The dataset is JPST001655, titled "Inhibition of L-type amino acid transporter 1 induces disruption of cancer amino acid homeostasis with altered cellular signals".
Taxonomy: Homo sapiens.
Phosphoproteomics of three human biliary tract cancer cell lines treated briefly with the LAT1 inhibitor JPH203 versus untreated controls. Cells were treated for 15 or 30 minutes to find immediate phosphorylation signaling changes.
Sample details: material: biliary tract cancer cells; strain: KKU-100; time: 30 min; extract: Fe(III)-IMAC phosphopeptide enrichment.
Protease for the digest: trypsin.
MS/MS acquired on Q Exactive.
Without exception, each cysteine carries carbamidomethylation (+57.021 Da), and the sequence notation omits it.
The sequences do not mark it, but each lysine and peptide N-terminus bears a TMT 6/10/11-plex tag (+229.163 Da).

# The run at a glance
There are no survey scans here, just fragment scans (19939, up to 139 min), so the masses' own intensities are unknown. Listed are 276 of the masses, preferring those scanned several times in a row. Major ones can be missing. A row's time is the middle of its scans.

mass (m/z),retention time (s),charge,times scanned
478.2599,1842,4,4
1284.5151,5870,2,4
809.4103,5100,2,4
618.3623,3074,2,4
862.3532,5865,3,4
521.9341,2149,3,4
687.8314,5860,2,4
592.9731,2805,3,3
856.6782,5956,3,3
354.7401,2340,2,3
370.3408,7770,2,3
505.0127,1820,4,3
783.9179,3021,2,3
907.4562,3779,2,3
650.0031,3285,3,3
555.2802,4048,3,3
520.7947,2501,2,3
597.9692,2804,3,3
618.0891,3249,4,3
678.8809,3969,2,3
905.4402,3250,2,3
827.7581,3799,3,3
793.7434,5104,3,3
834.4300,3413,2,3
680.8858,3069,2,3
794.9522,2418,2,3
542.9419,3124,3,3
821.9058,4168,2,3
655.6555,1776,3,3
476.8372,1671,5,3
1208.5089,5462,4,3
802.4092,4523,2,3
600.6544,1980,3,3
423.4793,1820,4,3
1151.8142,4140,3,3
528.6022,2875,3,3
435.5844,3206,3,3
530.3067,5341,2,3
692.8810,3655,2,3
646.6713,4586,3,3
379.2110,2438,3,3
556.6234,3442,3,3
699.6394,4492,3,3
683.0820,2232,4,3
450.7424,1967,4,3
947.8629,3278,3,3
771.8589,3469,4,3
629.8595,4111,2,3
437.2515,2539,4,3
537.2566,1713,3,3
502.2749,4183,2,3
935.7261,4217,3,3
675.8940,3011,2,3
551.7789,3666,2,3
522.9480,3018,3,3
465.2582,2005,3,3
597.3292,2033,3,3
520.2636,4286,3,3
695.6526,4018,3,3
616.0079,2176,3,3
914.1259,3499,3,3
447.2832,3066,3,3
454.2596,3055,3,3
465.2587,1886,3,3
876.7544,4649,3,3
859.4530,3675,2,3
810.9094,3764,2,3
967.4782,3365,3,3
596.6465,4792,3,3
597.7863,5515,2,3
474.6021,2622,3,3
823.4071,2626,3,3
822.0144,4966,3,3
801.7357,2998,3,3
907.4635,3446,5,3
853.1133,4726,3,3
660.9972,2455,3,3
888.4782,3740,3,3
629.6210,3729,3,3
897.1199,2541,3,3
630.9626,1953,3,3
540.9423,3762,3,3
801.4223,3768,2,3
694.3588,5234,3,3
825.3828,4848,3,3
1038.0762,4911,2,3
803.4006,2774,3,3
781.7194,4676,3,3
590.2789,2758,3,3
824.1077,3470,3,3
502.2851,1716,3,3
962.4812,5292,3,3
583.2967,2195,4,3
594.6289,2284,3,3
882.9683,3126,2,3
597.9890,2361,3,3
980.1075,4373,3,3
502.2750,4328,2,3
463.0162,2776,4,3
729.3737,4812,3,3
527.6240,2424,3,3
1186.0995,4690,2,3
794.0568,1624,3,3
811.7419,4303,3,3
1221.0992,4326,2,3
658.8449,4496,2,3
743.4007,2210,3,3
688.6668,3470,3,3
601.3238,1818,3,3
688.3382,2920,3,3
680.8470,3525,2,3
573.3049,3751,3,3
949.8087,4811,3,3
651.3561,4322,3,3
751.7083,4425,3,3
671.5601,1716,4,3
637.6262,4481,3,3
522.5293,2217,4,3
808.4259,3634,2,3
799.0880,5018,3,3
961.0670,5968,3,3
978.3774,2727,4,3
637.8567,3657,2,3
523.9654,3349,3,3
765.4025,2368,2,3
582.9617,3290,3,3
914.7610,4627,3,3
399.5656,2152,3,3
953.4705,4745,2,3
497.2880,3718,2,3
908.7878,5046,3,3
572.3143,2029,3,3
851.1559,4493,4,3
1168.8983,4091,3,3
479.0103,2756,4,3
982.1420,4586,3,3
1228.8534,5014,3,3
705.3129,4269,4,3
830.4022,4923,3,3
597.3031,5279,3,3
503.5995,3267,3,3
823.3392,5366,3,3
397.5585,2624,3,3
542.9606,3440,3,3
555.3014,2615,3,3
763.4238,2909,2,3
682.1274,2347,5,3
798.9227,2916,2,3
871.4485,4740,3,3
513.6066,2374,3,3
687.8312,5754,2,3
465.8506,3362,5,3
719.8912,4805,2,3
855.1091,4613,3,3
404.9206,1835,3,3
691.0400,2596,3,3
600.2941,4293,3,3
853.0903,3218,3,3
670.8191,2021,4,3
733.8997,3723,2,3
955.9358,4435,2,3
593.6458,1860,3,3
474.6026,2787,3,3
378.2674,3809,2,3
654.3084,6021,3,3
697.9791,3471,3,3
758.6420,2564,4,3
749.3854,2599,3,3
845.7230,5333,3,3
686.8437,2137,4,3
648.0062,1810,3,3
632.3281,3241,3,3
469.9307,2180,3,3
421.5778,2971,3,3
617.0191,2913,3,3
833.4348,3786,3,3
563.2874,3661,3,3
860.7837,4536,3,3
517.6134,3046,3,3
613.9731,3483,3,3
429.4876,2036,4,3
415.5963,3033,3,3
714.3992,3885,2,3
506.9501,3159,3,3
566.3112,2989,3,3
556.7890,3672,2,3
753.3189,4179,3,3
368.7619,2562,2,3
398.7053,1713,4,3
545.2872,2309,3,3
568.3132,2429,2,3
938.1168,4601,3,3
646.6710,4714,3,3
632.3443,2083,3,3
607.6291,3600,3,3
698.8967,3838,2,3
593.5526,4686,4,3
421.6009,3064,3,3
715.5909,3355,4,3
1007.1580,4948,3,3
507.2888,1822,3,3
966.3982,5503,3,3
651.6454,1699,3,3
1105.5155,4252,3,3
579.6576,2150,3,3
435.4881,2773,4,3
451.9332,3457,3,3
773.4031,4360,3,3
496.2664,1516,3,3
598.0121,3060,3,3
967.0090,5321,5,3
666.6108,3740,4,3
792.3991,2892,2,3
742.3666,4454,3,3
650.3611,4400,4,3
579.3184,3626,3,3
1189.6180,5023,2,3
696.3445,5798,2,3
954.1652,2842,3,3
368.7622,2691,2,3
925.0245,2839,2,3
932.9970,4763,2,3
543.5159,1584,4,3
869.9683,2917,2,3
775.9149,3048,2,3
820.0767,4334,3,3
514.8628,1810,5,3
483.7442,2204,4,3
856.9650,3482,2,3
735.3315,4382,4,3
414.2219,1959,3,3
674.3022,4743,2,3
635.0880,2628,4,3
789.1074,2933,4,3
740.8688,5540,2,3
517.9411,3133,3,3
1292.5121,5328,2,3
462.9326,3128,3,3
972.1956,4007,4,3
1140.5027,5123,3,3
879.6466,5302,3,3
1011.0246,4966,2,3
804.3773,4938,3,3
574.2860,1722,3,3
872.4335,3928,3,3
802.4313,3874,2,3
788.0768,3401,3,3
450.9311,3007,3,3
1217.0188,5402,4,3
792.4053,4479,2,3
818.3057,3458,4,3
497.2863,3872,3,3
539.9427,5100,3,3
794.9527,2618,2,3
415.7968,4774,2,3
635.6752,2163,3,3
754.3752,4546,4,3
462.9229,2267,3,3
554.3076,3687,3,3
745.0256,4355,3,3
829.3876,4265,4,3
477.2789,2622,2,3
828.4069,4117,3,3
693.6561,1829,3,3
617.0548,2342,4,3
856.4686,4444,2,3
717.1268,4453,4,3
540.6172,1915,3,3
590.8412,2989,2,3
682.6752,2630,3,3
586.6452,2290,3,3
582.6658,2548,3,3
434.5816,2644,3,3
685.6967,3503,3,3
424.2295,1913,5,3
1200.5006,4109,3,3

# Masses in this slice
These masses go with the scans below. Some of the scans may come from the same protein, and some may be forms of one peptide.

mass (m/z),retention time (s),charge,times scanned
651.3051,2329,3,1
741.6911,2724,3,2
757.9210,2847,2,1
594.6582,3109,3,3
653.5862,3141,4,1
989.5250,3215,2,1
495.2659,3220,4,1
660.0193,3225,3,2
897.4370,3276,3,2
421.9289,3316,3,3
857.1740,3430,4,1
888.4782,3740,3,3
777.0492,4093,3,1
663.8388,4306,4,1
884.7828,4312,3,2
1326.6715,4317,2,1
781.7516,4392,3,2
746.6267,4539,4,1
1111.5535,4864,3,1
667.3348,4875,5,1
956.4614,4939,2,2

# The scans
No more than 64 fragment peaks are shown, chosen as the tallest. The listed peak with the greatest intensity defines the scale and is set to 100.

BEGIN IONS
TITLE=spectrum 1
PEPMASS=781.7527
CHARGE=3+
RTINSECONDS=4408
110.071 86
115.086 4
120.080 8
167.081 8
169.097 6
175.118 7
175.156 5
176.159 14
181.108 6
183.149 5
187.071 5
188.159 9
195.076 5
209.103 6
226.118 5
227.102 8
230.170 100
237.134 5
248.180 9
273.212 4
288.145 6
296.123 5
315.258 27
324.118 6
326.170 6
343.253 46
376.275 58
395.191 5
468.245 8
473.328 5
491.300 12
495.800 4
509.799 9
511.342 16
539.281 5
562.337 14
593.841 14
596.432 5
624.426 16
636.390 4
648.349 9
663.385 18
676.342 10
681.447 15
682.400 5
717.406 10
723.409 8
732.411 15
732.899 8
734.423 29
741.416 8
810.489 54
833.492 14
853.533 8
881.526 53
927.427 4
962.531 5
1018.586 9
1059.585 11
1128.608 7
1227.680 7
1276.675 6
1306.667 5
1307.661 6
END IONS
Ranked matches: {"LPALGEAHVS(ph)PEVATADK": "99%"}
Source protein: PHD and RING finger domain-containing protein 1 (PHRF1, Q9P1Y6)
Assigned peaks: H immonium (110.071), internal PA (169.097), internal AH-CO (181.108), internal GE (187.071), internal AH (209.103), internal PE (227.102), intact tag (230.170), internal HV (237.134), a1 (315.258), internal PEV (326.170), b1 (343.253), y1 (376.275), internal PALGE (468.245), y2 (491.300), b8^2+ (509.799), b3 (511.342), internal PALGEA (539.281), y3 (562.337), b10-H3PO4^2+ (593.841), a4 (596.432), b4 (624.426), y4 (663.385), b5 (681.447), y5 (734.423), b6 (810.489), y6 (833.492), a7 (853.533), b7 (881.526), y7 (962.531), b8 (1018.586), y8 (1059.585), y9-H3PO4 (1128.608), y10-H3PO4 (1227.680)

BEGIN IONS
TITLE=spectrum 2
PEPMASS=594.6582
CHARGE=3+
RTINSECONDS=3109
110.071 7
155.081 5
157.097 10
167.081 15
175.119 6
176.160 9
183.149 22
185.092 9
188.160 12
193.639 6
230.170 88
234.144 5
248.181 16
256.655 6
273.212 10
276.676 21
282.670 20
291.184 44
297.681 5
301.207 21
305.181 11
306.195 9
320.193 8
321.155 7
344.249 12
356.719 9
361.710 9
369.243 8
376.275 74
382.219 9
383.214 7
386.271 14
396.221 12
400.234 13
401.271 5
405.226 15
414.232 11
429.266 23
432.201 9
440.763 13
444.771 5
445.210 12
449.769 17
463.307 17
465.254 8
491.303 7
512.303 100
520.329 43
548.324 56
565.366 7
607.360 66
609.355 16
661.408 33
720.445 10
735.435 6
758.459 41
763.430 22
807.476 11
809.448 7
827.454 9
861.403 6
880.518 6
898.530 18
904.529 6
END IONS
Ranked matches: {"RPS(ph)STSVPLGDK": "90%", "RPSS(ph)TSVPLGDK": "5%"}
Same sequence; the site is what is uncertain.
Source protein: Nuclear distribution protein nudE homolog 1 (NDE1, Q9NXR1)
Assigned peaks (first sequence): b1^2+ (193.639), intact tag (230.170), b3-H3PO4^2+ (276.676), b4-H3PO4^2+ (320.193), y1 (376.275), b1 (386.271), b6-H3PO4^2+ (414.232), y6^2+ (429.266), y2 (491.303), y3 (548.324), y4 (661.408), y5 (758.459), b6-H3PO4 (827.454)

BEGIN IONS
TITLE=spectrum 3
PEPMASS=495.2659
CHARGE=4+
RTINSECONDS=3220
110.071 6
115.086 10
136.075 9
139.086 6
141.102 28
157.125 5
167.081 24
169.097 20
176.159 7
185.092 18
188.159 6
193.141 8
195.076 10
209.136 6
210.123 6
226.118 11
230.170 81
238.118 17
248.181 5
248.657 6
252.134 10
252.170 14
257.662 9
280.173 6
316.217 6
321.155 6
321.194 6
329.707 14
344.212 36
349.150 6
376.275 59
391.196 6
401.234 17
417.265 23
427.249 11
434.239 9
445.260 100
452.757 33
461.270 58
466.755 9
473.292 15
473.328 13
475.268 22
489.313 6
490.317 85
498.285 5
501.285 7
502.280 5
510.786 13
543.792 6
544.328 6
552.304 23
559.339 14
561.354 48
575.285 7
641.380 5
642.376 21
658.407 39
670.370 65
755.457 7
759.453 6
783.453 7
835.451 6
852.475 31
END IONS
Ranked matches: {"NTPQLS(ph)PATTPANK": "99%"}
Source protein: GTPase-activating protein and VPS9 domain-containing protein 1 (GAPVD1, Q14C86)
Assigned peaks: internal PA-CO (141.102), internal PA (169.097), internal PQ (226.118), intact tag (230.170), a1 (316.217), y4-NH3^2+ (321.194), y4^2+ (329.707), b1 (344.212), y1 (376.275), a2 (417.265), b2-H2O (427.249), b2 (445.260), y2-NH3 (473.292), y2 (490.317), y3-NH3 (544.328), y3 (561.354), y4-NH3 (641.380), a4 (642.376), y4 (658.407), b4 (670.370), a5 (755.457), y5 (759.453), b5 (783.453), b6-H3PO4 (852.475)

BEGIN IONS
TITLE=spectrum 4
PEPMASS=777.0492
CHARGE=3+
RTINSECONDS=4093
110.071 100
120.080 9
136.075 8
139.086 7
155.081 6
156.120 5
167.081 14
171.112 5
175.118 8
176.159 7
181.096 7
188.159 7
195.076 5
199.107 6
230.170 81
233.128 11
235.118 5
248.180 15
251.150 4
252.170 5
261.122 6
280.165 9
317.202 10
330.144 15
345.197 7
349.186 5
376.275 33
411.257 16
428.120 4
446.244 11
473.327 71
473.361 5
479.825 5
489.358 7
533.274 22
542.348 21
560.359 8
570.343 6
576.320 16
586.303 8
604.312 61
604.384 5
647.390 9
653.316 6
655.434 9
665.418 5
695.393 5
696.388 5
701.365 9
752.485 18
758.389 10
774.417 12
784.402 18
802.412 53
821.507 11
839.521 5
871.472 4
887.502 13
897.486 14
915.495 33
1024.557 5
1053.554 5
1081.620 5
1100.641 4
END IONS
Ranked matches: {"SESAPTLHPY(ph)SPLS(ph)PK": "60%", "SESAPTLHPYS(ph)PLS(ph)PK": "35%"}
Same sequence; the site is what is uncertain.
Source protein: RelA-associated inhibitor (PPP1R13L, Q8WUF5)
Assigned peaks (first sequence): H immonium (110.071), Y immonium (136.075), internal PT-CO (171.112), internal PT-H2O (181.096), internal PT (199.107), intact tag (230.170), internal HP (235.118), internal LH (251.150), b1 (317.202), y1 (376.275), internal PY(ph)S (428.120), b2 (446.244), y2 (473.327), b3 (533.274), y3-H3PO4 (542.348), a4 (576.320), b4-H2O (586.303), b4 (604.312), y4-H3PO4 (655.434), b5 (701.365), y5-H3PO4 (752.485), a6 (774.417), b6-H2O (784.402), b6 (802.412), y6-H3PO4 (839.521), a7 (887.502), b7-H2O (897.486), b7 (915.495)

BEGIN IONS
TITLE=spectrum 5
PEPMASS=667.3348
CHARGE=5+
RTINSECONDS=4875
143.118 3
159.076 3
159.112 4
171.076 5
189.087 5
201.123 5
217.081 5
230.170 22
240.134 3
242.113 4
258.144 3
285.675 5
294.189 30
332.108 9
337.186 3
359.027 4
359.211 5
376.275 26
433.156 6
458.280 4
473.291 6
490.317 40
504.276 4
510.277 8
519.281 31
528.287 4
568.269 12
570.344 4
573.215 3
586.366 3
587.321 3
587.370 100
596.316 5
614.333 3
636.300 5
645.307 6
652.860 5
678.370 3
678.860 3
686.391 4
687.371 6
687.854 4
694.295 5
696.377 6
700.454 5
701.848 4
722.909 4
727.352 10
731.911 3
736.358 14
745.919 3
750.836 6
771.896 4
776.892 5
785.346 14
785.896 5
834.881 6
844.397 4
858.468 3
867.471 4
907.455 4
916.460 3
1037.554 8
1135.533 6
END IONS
Ranked matches: {"EVSS(ph)RPST(ph)PGLSVVSGISATSEDIPNK": "35%", "EVS(ph)SRPST(ph)PGLSVVSGISATSEDIPNK": "25%", "EVSSRPS(ph)T(ph)PGLSVVSGISATSEDIPNK": "10%", "EVSS(ph)RPS(ph)TPGLSVVSGISATSEDIPNK": "10%", "something unlisted": "20%"}
Same sequence; the site is what is uncertain.
Source protein: GTPase-activating protein and VPS9 domain-containing protein 1 (GAPVD1, Q14C86), if the peptide is right
Assigned peaks (first sequence): internal SA (159.076), internal TS-H2O (171.076), internal TS (189.087), internal LS (201.123), internal SE (217.081), intact tag (230.170), internal GLS-H2O (240.134), internal GLS (258.144), y3-NH3^2+ (285.675), y3^2+ (294.189), internal SED (332.108), b1 (359.211), y1 (376.275), internal TSED (433.156), b2 (458.280), y2-NH3 (473.291), y2 (490.317), b8-H3PO4^2+ (568.269), y3-NH3 (570.344), y3 (587.370), b4-H3PO4 (614.333), b10-H3PO4^2+ (645.307), b10^2+ (694.295), y4 (700.454), b11-H3PO4^2+ (701.848), b11^2+ (750.836), b12-H2O^2+ (785.346), b13-H2O^2+ (834.881), b16-H3PO4^2+ (916.460), b8-H3PO4 (1135.533)

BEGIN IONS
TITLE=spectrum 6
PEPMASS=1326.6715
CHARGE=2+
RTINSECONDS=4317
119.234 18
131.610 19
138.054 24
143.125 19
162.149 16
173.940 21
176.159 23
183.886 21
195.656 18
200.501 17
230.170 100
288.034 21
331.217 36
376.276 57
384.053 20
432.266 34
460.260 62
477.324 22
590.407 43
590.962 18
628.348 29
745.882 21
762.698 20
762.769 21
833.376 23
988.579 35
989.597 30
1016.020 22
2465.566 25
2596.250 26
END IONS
Ranked matches: {"TEPACVS(ph)PIQNSAPVSDLTK": "75%", "TEPACVSPIQNS(ph)APVSDLTK": "15%"}
Same sequence; the site is what is uncertain.
Source protein: Zinc finger protein basonuclin-2 (BNC2, Q6ZN30)
Assigned peaks (first sequence): intact tag (230.170), b1 (331.217), y1 (376.276), a2 (432.266), b2 (460.260), y2 (477.324), y3 (590.407), b4 (628.348), y7 (988.579)

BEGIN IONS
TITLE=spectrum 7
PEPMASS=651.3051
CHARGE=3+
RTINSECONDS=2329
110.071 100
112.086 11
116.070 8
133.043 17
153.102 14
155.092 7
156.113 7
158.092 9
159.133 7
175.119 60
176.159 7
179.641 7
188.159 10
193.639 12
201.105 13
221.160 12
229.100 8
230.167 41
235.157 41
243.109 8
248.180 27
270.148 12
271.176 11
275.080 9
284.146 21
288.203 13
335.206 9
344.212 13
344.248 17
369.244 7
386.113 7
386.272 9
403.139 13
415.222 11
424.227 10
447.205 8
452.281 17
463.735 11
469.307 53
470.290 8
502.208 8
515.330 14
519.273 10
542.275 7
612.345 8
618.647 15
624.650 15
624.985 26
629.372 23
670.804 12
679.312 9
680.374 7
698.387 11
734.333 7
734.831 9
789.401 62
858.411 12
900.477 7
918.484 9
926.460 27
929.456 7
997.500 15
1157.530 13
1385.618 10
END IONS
Ranked matches: {"RT(ph)PMCAHCNQVIR": "99%"}
Source protein: PDZ and LIM domain protein 5 (PDLIM5, Q96HC4)
Assigned peaks: H immonium (110.071), R-NH3 immonium (112.086), C(cam) immonium (133.043), y1-NH3 (158.092), y1 (175.119), b1^2+ (193.639), internal PM-CO (201.105), internal PM (229.100), b2-H3PO4^2+ (235.157), internal NQ (243.109), y2-NH3 (271.176), internal CN (275.080), b2^2+ (284.146), y2 (288.203), b1 (386.272), internal CNQ (403.139), y7^2+ (463.735), b2-H3PO4 (469.307), internal CNQV (502.208), y4 (515.330), y5-NH3 (612.345), p-H3PO4^3+ (618.647), y5 (629.372), b10-H3PO4^2+ (734.333), y12-H3PO4^2+ (734.831), y6 (789.401), y7 (926.460), y8 (997.500), y9 (1157.530), y11 (1385.618)

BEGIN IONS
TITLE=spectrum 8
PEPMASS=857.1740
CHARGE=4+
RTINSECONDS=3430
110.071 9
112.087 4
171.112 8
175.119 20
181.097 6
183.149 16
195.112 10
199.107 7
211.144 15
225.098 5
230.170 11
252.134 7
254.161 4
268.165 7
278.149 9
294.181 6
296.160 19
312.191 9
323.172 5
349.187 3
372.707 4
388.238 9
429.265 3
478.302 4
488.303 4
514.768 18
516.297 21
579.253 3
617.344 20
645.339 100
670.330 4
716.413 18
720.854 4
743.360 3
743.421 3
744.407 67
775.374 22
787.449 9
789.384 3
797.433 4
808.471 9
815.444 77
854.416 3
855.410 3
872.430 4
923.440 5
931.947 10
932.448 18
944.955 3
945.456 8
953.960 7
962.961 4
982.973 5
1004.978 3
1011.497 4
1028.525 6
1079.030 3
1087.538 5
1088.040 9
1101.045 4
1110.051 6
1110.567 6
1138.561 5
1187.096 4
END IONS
Ranked matches: {"GTQEVAPPTPLTPTSHTANTS(ph)PRPVSGMER": "55%", "GTQEVAPPT(ph)PLTPTSHTANTSPRPVSGMER": "10%", "GTQEVAPPTPLT(ph)PTSHTANTSPRPVSGMER": "5%", "GTQEVAPPTPLTPTS(ph)HTANTSPRPVSGMER": "5%", "something unlisted": "25%"}
Same sequence; the site is what is uncertain.
Source protein: Casein kinase I isoform delta (CSNK1D, P48730), if the peptide is right
Assigned peaks (first sequence): H immonium (110.071), R-NH3 immonium (112.087), internal VA (171.112), y1 (175.119), internal PT-H2O (181.097), internal PL-CO (183.149), internal PP (195.112), internal PT (199.107), internal PL (211.144), internal SH (225.098), intact tag (230.170), internal PR (254.161), internal VAP (268.165), internal PPT-H2O (278.149), internal TPL-H2O (294.181), internal PPT (296.160), internal TPL (312.191), b2 (388.238), a3 (488.303), y9^2+ (514.768), b3 (516.297), y5 (579.253), a4 (617.344), b4 (645.339), a5 (716.413), b5 (744.407), y7 (775.374), a6 (787.449), b6-H2O (797.433), b6 (815.444), y18-H3PO4^2+ (953.960), y9-NH3 (1011.497), y9 (1028.525)

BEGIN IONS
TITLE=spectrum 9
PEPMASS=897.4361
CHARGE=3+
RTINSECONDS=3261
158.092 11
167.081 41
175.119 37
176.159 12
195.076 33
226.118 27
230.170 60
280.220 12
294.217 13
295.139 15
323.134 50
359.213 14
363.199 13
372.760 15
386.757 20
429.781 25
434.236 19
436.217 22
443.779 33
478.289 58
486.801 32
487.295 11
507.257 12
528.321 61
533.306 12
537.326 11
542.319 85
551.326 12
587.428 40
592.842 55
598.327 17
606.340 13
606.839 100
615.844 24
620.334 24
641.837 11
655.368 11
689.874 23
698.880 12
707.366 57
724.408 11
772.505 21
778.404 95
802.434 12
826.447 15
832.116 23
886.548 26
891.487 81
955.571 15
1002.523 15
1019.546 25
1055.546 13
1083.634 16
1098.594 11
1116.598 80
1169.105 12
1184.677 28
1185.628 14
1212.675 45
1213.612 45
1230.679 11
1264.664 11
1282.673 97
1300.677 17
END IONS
Ranked matches: {"KANNS(ph)QEPS(ph)PQLASSVASTR": "99%"}
Source protein: PDZ and LIM domain protein 5 (PDLIM5, Q96HC4)
Assigned peaks: y1-NH3 (158.092), y1 (175.119), internal PQ (226.118), intact tag (230.170), b1^2+ (294.217), y3 (363.199), b3^2+ (386.757), y4 (434.236), b4^2+ (443.779), b5-H3PO4^2+ (478.289), y5 (533.306), b6-H3PO4^2+ (542.319), b1 (587.428), b7-H3PO4^2+ (606.839), y6 (620.334), y13-H3PO4^2+ (641.837), b8-H3PO4^2+ (655.368), y7 (707.366), b3 (772.505), y8 (778.404), b4 (886.548), y9 (891.487), b5-H3PO4 (955.571), y10-NH3 (1002.523), y10 (1019.546), b6-H3PO4 (1083.634), y11-H2O (1098.594), y11 (1116.598), y12-H3PO4 (1185.628), b7-H3PO4 (1212.675), y13-H3PO4 (1282.673)

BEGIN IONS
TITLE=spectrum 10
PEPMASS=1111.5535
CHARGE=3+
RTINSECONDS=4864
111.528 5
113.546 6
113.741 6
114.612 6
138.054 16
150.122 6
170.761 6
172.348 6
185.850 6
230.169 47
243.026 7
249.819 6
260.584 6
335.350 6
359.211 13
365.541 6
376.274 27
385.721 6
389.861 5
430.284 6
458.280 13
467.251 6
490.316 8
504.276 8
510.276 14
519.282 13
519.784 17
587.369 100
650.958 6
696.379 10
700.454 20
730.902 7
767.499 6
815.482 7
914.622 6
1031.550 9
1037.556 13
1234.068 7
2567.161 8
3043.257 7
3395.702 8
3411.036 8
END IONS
Ranked matches: {"EVSS(ph)RPST(ph)PGLSVVSGISATSEDIPNK": "20%", "EVS(ph)SRPST(ph)PGLSVVSGISATSEDIPNK": "15%", "EVSS(ph)RPSTPGLSVVSGIS(ph)ATSEDIPNK": "5%", "EVSS(ph)RPSTPGLSVVS(ph)GISATSEDIPNK": "5%", "something unlisted": "55%"}
Same sequence; the site is what is uncertain.
Source protein: GTPase-activating protein and VPS9 domain-containing protein 1 (GAPVD1, Q14C86), if the peptide is right
Assigned peaks (first sequence): intact tag (230.169), b1 (359.211), y1 (376.274), b5-H3PO4^2+ (385.721), a2 (430.284), b2 (458.280), y2 (490.316), y3 (587.369), y4 (700.454), y5 (815.482), y7 (1031.550)

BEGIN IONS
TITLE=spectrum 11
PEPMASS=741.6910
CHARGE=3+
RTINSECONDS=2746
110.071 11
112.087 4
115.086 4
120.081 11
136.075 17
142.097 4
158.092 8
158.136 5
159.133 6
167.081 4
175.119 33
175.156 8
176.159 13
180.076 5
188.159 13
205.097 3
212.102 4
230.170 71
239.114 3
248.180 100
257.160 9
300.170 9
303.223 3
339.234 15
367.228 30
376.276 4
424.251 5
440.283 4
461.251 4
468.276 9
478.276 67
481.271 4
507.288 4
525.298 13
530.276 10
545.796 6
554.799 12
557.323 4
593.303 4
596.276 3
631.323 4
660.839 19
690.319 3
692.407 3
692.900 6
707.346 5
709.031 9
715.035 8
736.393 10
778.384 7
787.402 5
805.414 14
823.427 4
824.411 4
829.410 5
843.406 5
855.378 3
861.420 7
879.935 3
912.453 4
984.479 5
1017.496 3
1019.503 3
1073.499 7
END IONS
Ranked matches: {"HGFFSLTAVGAT(ph)NVGS(ph)IR": "60%", "HGFFSLT(ph)AVGAT(ph)NVGSIR": "15%", "HGFFSLT(ph)AVGATNVGS(ph)IR": "10%", "something unlisted": "15%"}
Same sequence; the site is what is uncertain.
Source protein: Phosphatidylserine decarboxylase proenzyme, mitochondrial (PISD, Q9UG56)
Assigned peaks (first sequence): H immonium (110.071), R-NH3 immonium (112.087), F immonium (120.081), y1-NH3 (158.092), y1 (175.119), intact tag (230.170), y5-H3PO4^2+ (257.160), a1 (339.234), b1 (367.228), b2 (424.251), b8^2+ (545.796), y13-H3PO4^2+ (660.839), p-H3PO4^3+ (709.031), b5-H2O (787.402), b5 (805.414), y17-H3PO4^2+ (879.935)

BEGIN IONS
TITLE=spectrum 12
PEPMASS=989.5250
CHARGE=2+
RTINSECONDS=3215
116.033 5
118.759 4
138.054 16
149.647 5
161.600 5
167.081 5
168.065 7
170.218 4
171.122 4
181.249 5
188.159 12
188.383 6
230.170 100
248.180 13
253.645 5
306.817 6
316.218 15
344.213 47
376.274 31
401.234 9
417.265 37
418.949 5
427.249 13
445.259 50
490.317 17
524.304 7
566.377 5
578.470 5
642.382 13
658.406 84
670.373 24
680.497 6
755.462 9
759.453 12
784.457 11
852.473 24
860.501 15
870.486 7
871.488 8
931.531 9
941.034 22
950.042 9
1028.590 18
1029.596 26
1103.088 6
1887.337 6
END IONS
The same neutral mass as scan 3, in a different charge state and at about the same time. The peaks in common include that scan's b1, b2, b4, y1, y2, y4 and y5.
Ranked matches: {"NTPQLS(ph)PATTPANK": "99%"}
Source protein: GTPase-activating protein and VPS9 domain-containing protein 1 (GAPVD1, Q14C86)
Assigned peaks: intact tag (230.170), a1 (316.218), b1 (344.213), y1 (376.274), a2 (417.265), b2-H2O (427.249), b2 (445.259), y2 (490.317), b3-H2O (524.304), y4 (658.406), b4 (670.373), y5 (759.453), b6-H3PO4 (852.473), y6 (860.501), y7 (931.531), y8 (1028.590)

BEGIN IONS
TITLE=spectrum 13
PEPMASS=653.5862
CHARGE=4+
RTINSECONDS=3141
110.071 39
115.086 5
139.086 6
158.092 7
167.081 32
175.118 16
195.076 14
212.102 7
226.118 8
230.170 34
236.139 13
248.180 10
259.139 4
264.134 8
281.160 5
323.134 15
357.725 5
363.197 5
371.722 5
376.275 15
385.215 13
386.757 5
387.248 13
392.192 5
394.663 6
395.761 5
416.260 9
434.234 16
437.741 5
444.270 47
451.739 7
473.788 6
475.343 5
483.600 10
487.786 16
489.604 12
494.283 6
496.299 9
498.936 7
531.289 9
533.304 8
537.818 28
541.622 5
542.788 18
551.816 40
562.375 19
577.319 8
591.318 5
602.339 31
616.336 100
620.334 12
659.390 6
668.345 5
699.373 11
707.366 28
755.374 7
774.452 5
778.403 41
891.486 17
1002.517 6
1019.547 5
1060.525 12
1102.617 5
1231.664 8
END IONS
Compared with scan 9, the neutral mass is about 78.97 Da lighter. The peaks in common include scan 9's y3, y4, y5, y6, y7, y8, y9 and y10.
Ranked matches: {"KANN(deam)S(ph)QEPSPQLASSVASTR": "55%", "KAN(deam)NS(ph)QEPSPQLASSVASTR": "30%", "something unlisted": "15%"}
Source protein: PDZ and LIM domain protein 5 (PDLIM5, Q96HC4)
Assigned peaks (first sequence): y1-NH3 (158.092), y1 (175.118), intact tag (230.170), y2-NH3 (259.139), y3 (363.197), b3^2+ (386.757), y4 (434.234), b4^2+ (444.270), y5 (533.304), y6 (620.334), b9-H3PO4^2+ (699.373), y7 (707.366), y8 (778.403), y9 (891.486), y10-NH3 (1002.517), y10 (1019.547)

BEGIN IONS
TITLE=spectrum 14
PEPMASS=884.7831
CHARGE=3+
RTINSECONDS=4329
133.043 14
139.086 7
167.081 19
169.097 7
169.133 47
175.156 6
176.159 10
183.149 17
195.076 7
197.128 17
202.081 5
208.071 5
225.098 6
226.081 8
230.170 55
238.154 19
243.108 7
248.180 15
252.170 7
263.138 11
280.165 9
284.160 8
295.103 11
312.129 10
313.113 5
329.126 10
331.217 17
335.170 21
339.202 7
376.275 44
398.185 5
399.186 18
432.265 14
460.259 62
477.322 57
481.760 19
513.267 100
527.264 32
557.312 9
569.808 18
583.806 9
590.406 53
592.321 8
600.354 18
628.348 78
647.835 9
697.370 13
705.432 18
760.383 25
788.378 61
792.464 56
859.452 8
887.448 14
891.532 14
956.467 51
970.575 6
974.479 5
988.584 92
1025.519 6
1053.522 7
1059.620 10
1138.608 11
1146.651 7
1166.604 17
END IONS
Ranked matches: {"TEPACVS(ph)PIQNSAPVSDLTK": "99%"}
Source protein: Zinc finger protein basonuclin-2 (BNC2, Q6ZN30)
Assigned peaks: C(cam) immonium (133.043), internal PA (169.097), internal PV-CO (169.133), internal PV (197.128), internal NS (202.081), intact tag (230.170), internal QN (243.108), internal PVS (284.160), internal PAC (329.126), b1 (331.217), internal PIQ (339.202), y1 (376.275), internal PVSD (399.186), a2 (432.265), b2 (460.259), y2 (477.322), b3 (557.312), y3 (590.406), a4 (600.354), b4 (628.348), y4 (705.432), a5 (760.383), b5 (788.378), y5 (792.464), a6 (859.452), b6 (887.448), y6 (891.532), b7-H3PO4 (956.467), y7-H2O (970.575), y7 (988.584), b8-H3PO4 (1053.522), y8 (1059.620), y9 (1146.651), b9-H3PO4 (1166.604)

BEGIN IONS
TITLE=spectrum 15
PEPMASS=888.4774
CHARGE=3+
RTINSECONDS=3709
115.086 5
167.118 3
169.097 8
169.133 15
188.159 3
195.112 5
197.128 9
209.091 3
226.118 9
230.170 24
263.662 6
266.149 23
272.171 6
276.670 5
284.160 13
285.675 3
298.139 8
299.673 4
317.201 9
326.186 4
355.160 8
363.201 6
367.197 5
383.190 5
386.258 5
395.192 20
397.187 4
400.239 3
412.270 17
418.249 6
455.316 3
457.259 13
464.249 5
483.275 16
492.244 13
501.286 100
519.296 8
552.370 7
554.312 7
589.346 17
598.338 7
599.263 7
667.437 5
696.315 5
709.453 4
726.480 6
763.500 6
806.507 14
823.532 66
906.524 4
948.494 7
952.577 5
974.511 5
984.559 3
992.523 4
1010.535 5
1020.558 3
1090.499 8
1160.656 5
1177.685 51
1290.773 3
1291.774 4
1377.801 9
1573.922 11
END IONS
Ranked matches: none found

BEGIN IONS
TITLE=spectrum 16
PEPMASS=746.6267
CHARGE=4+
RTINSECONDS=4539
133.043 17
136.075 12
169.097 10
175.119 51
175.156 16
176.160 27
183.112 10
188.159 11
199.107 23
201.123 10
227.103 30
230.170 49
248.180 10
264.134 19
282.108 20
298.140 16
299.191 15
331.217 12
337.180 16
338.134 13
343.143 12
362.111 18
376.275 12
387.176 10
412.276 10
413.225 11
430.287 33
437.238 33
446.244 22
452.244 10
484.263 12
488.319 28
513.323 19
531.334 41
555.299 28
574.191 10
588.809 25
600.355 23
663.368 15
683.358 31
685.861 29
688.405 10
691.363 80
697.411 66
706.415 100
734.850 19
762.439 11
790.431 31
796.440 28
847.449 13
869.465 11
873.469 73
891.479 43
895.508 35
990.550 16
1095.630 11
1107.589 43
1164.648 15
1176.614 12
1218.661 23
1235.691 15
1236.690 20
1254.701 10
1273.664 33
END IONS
Ranked matches: {"TVTCVTVVEPEAPPS(ph)PDVLQAATHR": "99%"}
Source protein: PHD and RING finger domain-containing protein 1 (PHRF1, Q9P1Y6)
Assigned peaks: C(cam) immonium (133.043), internal AP (169.097), y1 (175.119), internal VT-H2O (183.112), internal EP-CO (199.107), internal VT (201.123), internal EP (227.103), intact tag (230.170), internal PEA (298.140), b1 (331.217), internal PPS(ph) (362.111), b2-H2O (412.276), y3 (413.225), b2 (430.287), y4 (484.263), b3-H2O (513.323), b3 (531.334), y5 (555.299), internal PPS(ph)PD (574.191), y11-H3PO4^2+ (588.809), a4 (663.368), y6 (683.358), y13-H3PO4^2+ (685.861), b4 (691.363), y13^2+ (734.850), a5 (762.439), b5 (790.431), y7 (796.440), b6-H2O (873.469), b6 (891.479), y8 (895.508), b7 (990.550), y10 (1107.589), y11-H3PO4 (1176.614), b9 (1218.661), y12-H3PO4 (1273.664)

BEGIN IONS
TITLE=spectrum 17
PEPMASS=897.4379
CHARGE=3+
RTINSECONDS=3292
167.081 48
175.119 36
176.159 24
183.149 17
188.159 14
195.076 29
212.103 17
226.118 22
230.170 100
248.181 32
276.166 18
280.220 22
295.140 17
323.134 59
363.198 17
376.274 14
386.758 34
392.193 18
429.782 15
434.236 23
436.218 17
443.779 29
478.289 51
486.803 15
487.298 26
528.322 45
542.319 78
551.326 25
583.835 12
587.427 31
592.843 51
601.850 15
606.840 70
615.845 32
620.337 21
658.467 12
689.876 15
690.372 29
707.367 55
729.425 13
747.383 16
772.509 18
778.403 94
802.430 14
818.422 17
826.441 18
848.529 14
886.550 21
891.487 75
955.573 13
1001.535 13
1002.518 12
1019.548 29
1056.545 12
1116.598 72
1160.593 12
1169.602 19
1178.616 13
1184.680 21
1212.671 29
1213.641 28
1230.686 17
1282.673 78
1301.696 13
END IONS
Same precursor as scan 9. Recurring here: that scan's y3, y4, y6, y7, y8, y9, y10 and y11.
Ranked matches: {"KANNS(ph)QEPS(ph)PQLASSVASTR": "99%"}
Source protein: PDZ and LIM domain protein 5 (PDLIM5, Q96HC4)
Assigned peaks: y1 (175.119), internal PQ (226.118), intact tag (230.170), y2 (276.166), y3 (363.198), b3^2+ (386.758), y4 (434.236), b4^2+ (443.779), b5-H3PO4^2+ (478.289), b6-H3PO4^2+ (542.319), b1 (587.427), b7-H3PO4^2+ (606.840), y6 (620.337), b2 (658.467), y7 (707.367), b3 (772.509), y8 (778.403), b4 (886.550), y9 (891.487), b5-H3PO4 (955.573), y10-H2O (1001.535), y10-NH3 (1002.518), y10 (1019.548), y11 (1116.598), b7-H3PO4 (1212.671), y13-H3PO4 (1282.673)

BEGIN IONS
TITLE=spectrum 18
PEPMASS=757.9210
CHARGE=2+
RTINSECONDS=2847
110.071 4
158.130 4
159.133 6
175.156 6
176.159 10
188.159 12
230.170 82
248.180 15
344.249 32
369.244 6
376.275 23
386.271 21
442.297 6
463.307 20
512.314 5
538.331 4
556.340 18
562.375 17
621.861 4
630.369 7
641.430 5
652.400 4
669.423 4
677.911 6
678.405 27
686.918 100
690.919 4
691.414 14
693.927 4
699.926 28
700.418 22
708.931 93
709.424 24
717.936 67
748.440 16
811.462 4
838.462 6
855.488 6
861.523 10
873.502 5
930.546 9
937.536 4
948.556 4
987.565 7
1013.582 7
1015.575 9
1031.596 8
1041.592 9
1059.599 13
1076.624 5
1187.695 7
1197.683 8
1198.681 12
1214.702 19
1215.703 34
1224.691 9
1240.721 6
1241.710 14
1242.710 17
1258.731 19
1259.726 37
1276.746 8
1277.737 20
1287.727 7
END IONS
Ranked matches: {"RTS(ph)LGEVSK": "75%", "RT(ph)SLGEVSK": "25%"}
Same sequence; the site is what is uncertain.
Source protein: Neurabin-1 (PPP1R9A, Q9ULJ8)
Assigned peaks (first sequence): intact tag (230.170), y1 (376.275), b1 (386.271), y2 (463.307), b3-H3PO4 (556.340), y3 (562.375), b4-H3PO4 (669.423), y4 (691.414), p-H3PO4^2+ (708.931), y5 (748.440), b6-H3PO4 (855.488), y6 (861.523), y7-H3PO4 (930.546), y8-H3PO4 (1031.596), b8-H3PO4 (1041.592)

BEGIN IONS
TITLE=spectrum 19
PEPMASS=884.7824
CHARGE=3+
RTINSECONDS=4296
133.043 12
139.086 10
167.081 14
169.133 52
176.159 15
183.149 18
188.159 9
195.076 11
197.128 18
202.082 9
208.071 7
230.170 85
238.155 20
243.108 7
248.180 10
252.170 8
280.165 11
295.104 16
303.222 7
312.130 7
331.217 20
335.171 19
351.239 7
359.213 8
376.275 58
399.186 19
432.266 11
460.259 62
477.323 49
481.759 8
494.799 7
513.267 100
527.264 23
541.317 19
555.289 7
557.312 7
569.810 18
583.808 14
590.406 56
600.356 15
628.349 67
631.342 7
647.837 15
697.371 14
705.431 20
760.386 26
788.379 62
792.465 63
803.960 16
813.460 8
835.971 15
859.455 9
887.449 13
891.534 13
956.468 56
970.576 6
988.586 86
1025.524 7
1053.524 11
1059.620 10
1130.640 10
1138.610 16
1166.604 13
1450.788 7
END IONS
The same precursor as scan 14. The peaks in common include scan 14's y1, y2, y3, y4, y5, y6, y7 and y8.
Ranked matches: {"TEPACVS(ph)PIQNSAPVSDLTK": "99%"}
Source protein: Zinc finger protein basonuclin-2 (BNC2, Q6ZN30)
Assigned peaks: C(cam) immonium (133.043), internal PV-CO (169.133), internal PV (197.128), internal NS (202.082), intact tag (230.170), internal QN (243.108), a1 (303.222), b1 (331.217), y1 (376.275), internal PVSD (399.186), a2 (432.266), b2 (460.259), y2 (477.323), y7^2+ (494.799), b3 (557.312), y3 (590.406), a4 (600.356), b4 (628.349), y4 (705.431), a5 (760.386), b5 (788.379), y5 (792.465), a6 (859.455), b6 (887.449), y6 (891.534), b7-H3PO4 (956.468), y7-H2O (970.576), y7 (988.586), b8-H3PO4 (1053.524), y8 (1059.620), b9-H3PO4 (1166.604)

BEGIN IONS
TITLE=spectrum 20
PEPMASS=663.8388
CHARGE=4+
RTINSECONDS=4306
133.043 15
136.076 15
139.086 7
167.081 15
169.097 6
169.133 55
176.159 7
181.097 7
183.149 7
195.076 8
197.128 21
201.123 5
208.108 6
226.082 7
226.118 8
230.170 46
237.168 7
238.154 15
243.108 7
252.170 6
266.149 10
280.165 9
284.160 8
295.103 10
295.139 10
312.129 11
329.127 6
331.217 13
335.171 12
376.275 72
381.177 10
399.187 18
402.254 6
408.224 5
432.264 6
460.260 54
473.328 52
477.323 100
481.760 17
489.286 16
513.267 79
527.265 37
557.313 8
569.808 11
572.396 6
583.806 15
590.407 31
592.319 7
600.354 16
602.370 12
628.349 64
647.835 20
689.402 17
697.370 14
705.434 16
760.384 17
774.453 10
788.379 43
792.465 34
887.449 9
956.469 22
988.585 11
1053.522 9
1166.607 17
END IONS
Same neutral mass as scan 19, at another charge and at about the same time. Recurring here: that scan's b5, b6, y1, y2, y3, y4, y5 and y7.
Ranked matches: {"TEPACVS(ph)PIQNSAPVSDLTK": "99%"}
Source protein: Zinc finger protein basonuclin-2 (BNC2, Q6ZN30)
Assigned peaks: C(cam) immonium (133.043), internal PA (169.097), internal PV-CO (169.133), internal PV (197.128), intact tag (230.170), internal QN (243.108), internal PVS-H2O (266.149), internal PVS (284.160), internal PAC (329.127), b1 (331.217), y1 (376.275), internal PVSD (399.187), a2 (432.264), b2 (460.260), y2 (477.323), b3 (557.313), y3-H2O (572.396), y3 (590.407), a4 (600.354), b4 (628.349), y4 (705.434), a5 (760.384), y5-H2O (774.453), b5 (788.379), y5 (792.465), b6 (887.449), b7-H3PO4 (956.469), y7 (988.585), b8-H3PO4 (1053.522), b9-H3PO4 (1166.607)

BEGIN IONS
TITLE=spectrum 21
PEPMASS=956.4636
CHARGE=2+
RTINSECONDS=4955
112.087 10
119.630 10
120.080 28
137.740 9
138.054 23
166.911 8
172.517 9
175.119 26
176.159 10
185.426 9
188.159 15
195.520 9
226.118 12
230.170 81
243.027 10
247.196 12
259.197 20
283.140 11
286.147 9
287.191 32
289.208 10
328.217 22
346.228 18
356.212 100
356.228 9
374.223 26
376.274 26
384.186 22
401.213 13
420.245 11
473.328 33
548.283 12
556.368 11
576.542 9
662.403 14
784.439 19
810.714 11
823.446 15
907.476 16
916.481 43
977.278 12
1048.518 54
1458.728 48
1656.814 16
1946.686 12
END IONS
Ranked matches: {"GS(ph)PLAEGPQAFFPER": "99%"}
Source protein: RelA-associated inhibitor (PPP1R13L, Q8WUF5)
Assigned peaks: R-NH3 immonium (112.087), F immonium (120.080), y1 (175.119), internal PQ (226.118), intact tag (230.170), a1 (259.197), internal GPQ (283.140), y2-H2O (286.147), b1 (287.191), b2-H3PO4 (356.212), y3-NH3 (384.186), y3 (401.213), y4 (548.283), b7-H3PO4 (823.446), p-H3PO4^2+ (907.476), y9 (1048.518), y13 (1458.728)

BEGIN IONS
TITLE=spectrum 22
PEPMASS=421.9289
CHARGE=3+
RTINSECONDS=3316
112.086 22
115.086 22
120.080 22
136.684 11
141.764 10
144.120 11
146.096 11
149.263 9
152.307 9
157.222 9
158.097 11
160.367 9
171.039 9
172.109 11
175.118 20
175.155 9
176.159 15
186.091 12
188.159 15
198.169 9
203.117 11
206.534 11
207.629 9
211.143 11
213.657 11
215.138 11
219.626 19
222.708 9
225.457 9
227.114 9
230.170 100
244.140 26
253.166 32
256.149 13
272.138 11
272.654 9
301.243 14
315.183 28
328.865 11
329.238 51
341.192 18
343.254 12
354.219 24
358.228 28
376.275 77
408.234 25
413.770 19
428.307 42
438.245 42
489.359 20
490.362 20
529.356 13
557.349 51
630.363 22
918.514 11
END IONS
Ranked matches: {"VVELRPPS(-h2o)R": "90%"}
Source protein: PHD and RING finger domain-containing protein 1 (PHRF1, Q9P1Y6)
Assigned peaks: R-NH3 immonium (112.086), y1 (175.118), y4^2+ (219.626), y2-NH3 (227.114), intact tag (230.170), y2 (244.140), a1 (301.243), b1 (329.238), y3 (341.192), y6^2+ (354.219), b5^2+ (413.770), b2 (428.307), y4 (438.245), a3 (529.356), b3 (557.349), y8-NH3 (918.514)

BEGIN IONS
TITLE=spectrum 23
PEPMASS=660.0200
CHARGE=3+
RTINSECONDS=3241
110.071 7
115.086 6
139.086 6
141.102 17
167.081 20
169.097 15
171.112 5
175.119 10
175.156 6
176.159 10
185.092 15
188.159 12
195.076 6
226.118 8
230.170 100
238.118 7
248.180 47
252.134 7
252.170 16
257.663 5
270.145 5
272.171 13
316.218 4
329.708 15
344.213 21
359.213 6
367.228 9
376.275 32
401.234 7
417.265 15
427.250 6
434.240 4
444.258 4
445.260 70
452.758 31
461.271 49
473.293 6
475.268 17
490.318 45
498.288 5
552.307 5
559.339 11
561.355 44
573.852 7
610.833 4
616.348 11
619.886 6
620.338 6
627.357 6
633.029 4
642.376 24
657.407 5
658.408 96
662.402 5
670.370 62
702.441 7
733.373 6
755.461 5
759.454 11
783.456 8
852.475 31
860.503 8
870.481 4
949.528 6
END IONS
Same neutral mass as scan 12, in a different charge state and at about the same time. Recurring here: that scan's b1, b2, b4, y1, y2, y4, y5 and y6.
Ranked matches: {"NTPQLS(ph)PATTPANK": "99%"}
Source protein: GTPase-activating protein and VPS9 domain-containing protein 1 (GAPVD1, Q14C86)
Assigned peaks: internal PA-CO (141.102), internal PA (169.097), internal PQ (226.118), intact tag (230.170), internal PAT-H2O (252.134), internal PAT (270.145), a1 (316.218), y4^2+ (329.708), b1 (344.213), y1 (376.275), a2 (417.265), b2-H2O (427.250), b2 (445.260), y2-NH3 (473.293), y2 (490.318), y3 (561.355), p-H3PO4^3+ (627.357), a4 (642.376), y4 (658.408), b4 (670.370), a5 (755.461), y5 (759.454), b5 (783.456), b6-H3PO4 (852.475), y6 (860.503), b7-H3PO4 (949.528)

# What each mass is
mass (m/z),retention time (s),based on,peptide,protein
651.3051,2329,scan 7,RT(ph)PMCAHCNQVIR,PDLIM5
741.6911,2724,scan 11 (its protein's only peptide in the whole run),HGFFSLTAVGAT(ph)NVGS(ph)IR (site uncertain),PISD (rests on one peptide)
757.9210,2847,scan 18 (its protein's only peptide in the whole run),RTS(ph)LGEVSK (site uncertain),PPP1R9A (rests on one peptide)
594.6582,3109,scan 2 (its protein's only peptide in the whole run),RPS(ph)STSVPLGDK (site uncertain),NDE1 (rests on one peptide)
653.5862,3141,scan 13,KANN(deam)S(ph)QEPSPQLASSVASTR (uncertain),PDLIM5
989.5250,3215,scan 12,NTPQLS(ph)PATTPANK,GAPVD1
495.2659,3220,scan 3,NTPQLS(ph)PATTPANK,GAPVD1
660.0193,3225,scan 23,NTPQLS(ph)PATTPANK,GAPVD1
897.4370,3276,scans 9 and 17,KANNS(ph)QEPS(ph)PQLASSVASTR,PDLIM5
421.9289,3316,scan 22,VVELRPPS(-h2o)R,PHRF1
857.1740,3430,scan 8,GTQEVAPPTPLTPTSHTANTS(ph)PRPVSGMER (uncertain),"CSNK1D, if the peptide is right"
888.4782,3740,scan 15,unassigned,-
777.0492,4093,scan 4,SESAPTLHPY(ph)SPLS(ph)PK (site uncertain),PPP1R13L
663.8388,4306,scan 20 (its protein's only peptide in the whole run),TEPACVS(ph)PIQNSAPVSDLTK,BNC2 (rests on one peptide)
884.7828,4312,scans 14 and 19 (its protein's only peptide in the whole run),TEPACVS(ph)PIQNSAPVSDLTK,BNC2 (rests on one peptide)
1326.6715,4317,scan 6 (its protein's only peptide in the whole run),TEPACVS(ph)PIQNSAPVSDLTK (site uncertain),BNC2 (rests on one peptide)
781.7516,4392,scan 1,LPALGEAHVS(ph)PEVATADK,PHRF1
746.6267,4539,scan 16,TVTCVTVVEPEAPPS(ph)PDVLQAATHR,PHRF1
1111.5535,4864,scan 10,EVSS(ph)RPST(ph)PGLSVVSGISATSEDIPNK (only a guess),"GAPVD1, if the peptide is right"
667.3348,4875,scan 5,EVSS(ph)RPST(ph)PGLSVVSGISATSEDIPNK (only a guess),"GAPVD1, if the peptide is right"
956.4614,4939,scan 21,GS(ph)PLAEGPQAFFPER,PPP1R13L

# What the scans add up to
- Scans 1, 16 and 22: 3 peptides of PHD and RING finger domain-containing protein 1 (PHRF1, Q9P1Y6). These scans cover residues 959-992 and 1220-1237 of its 1649 residues.
- Scans 4 and 21: 2 peptides of RelA-associated inhibitor (PPP1R13L, Q8WUF5). These scans cover residues 100-115 and 186-200 of its 828 residues.
- Scans 7, 9, 13 and 17: 2 peptides of PDZ and LIM domain protein 5 (PDLIM5, Q96HC4). These scans cover residues 305-324 and 416-428 of its 596 residues.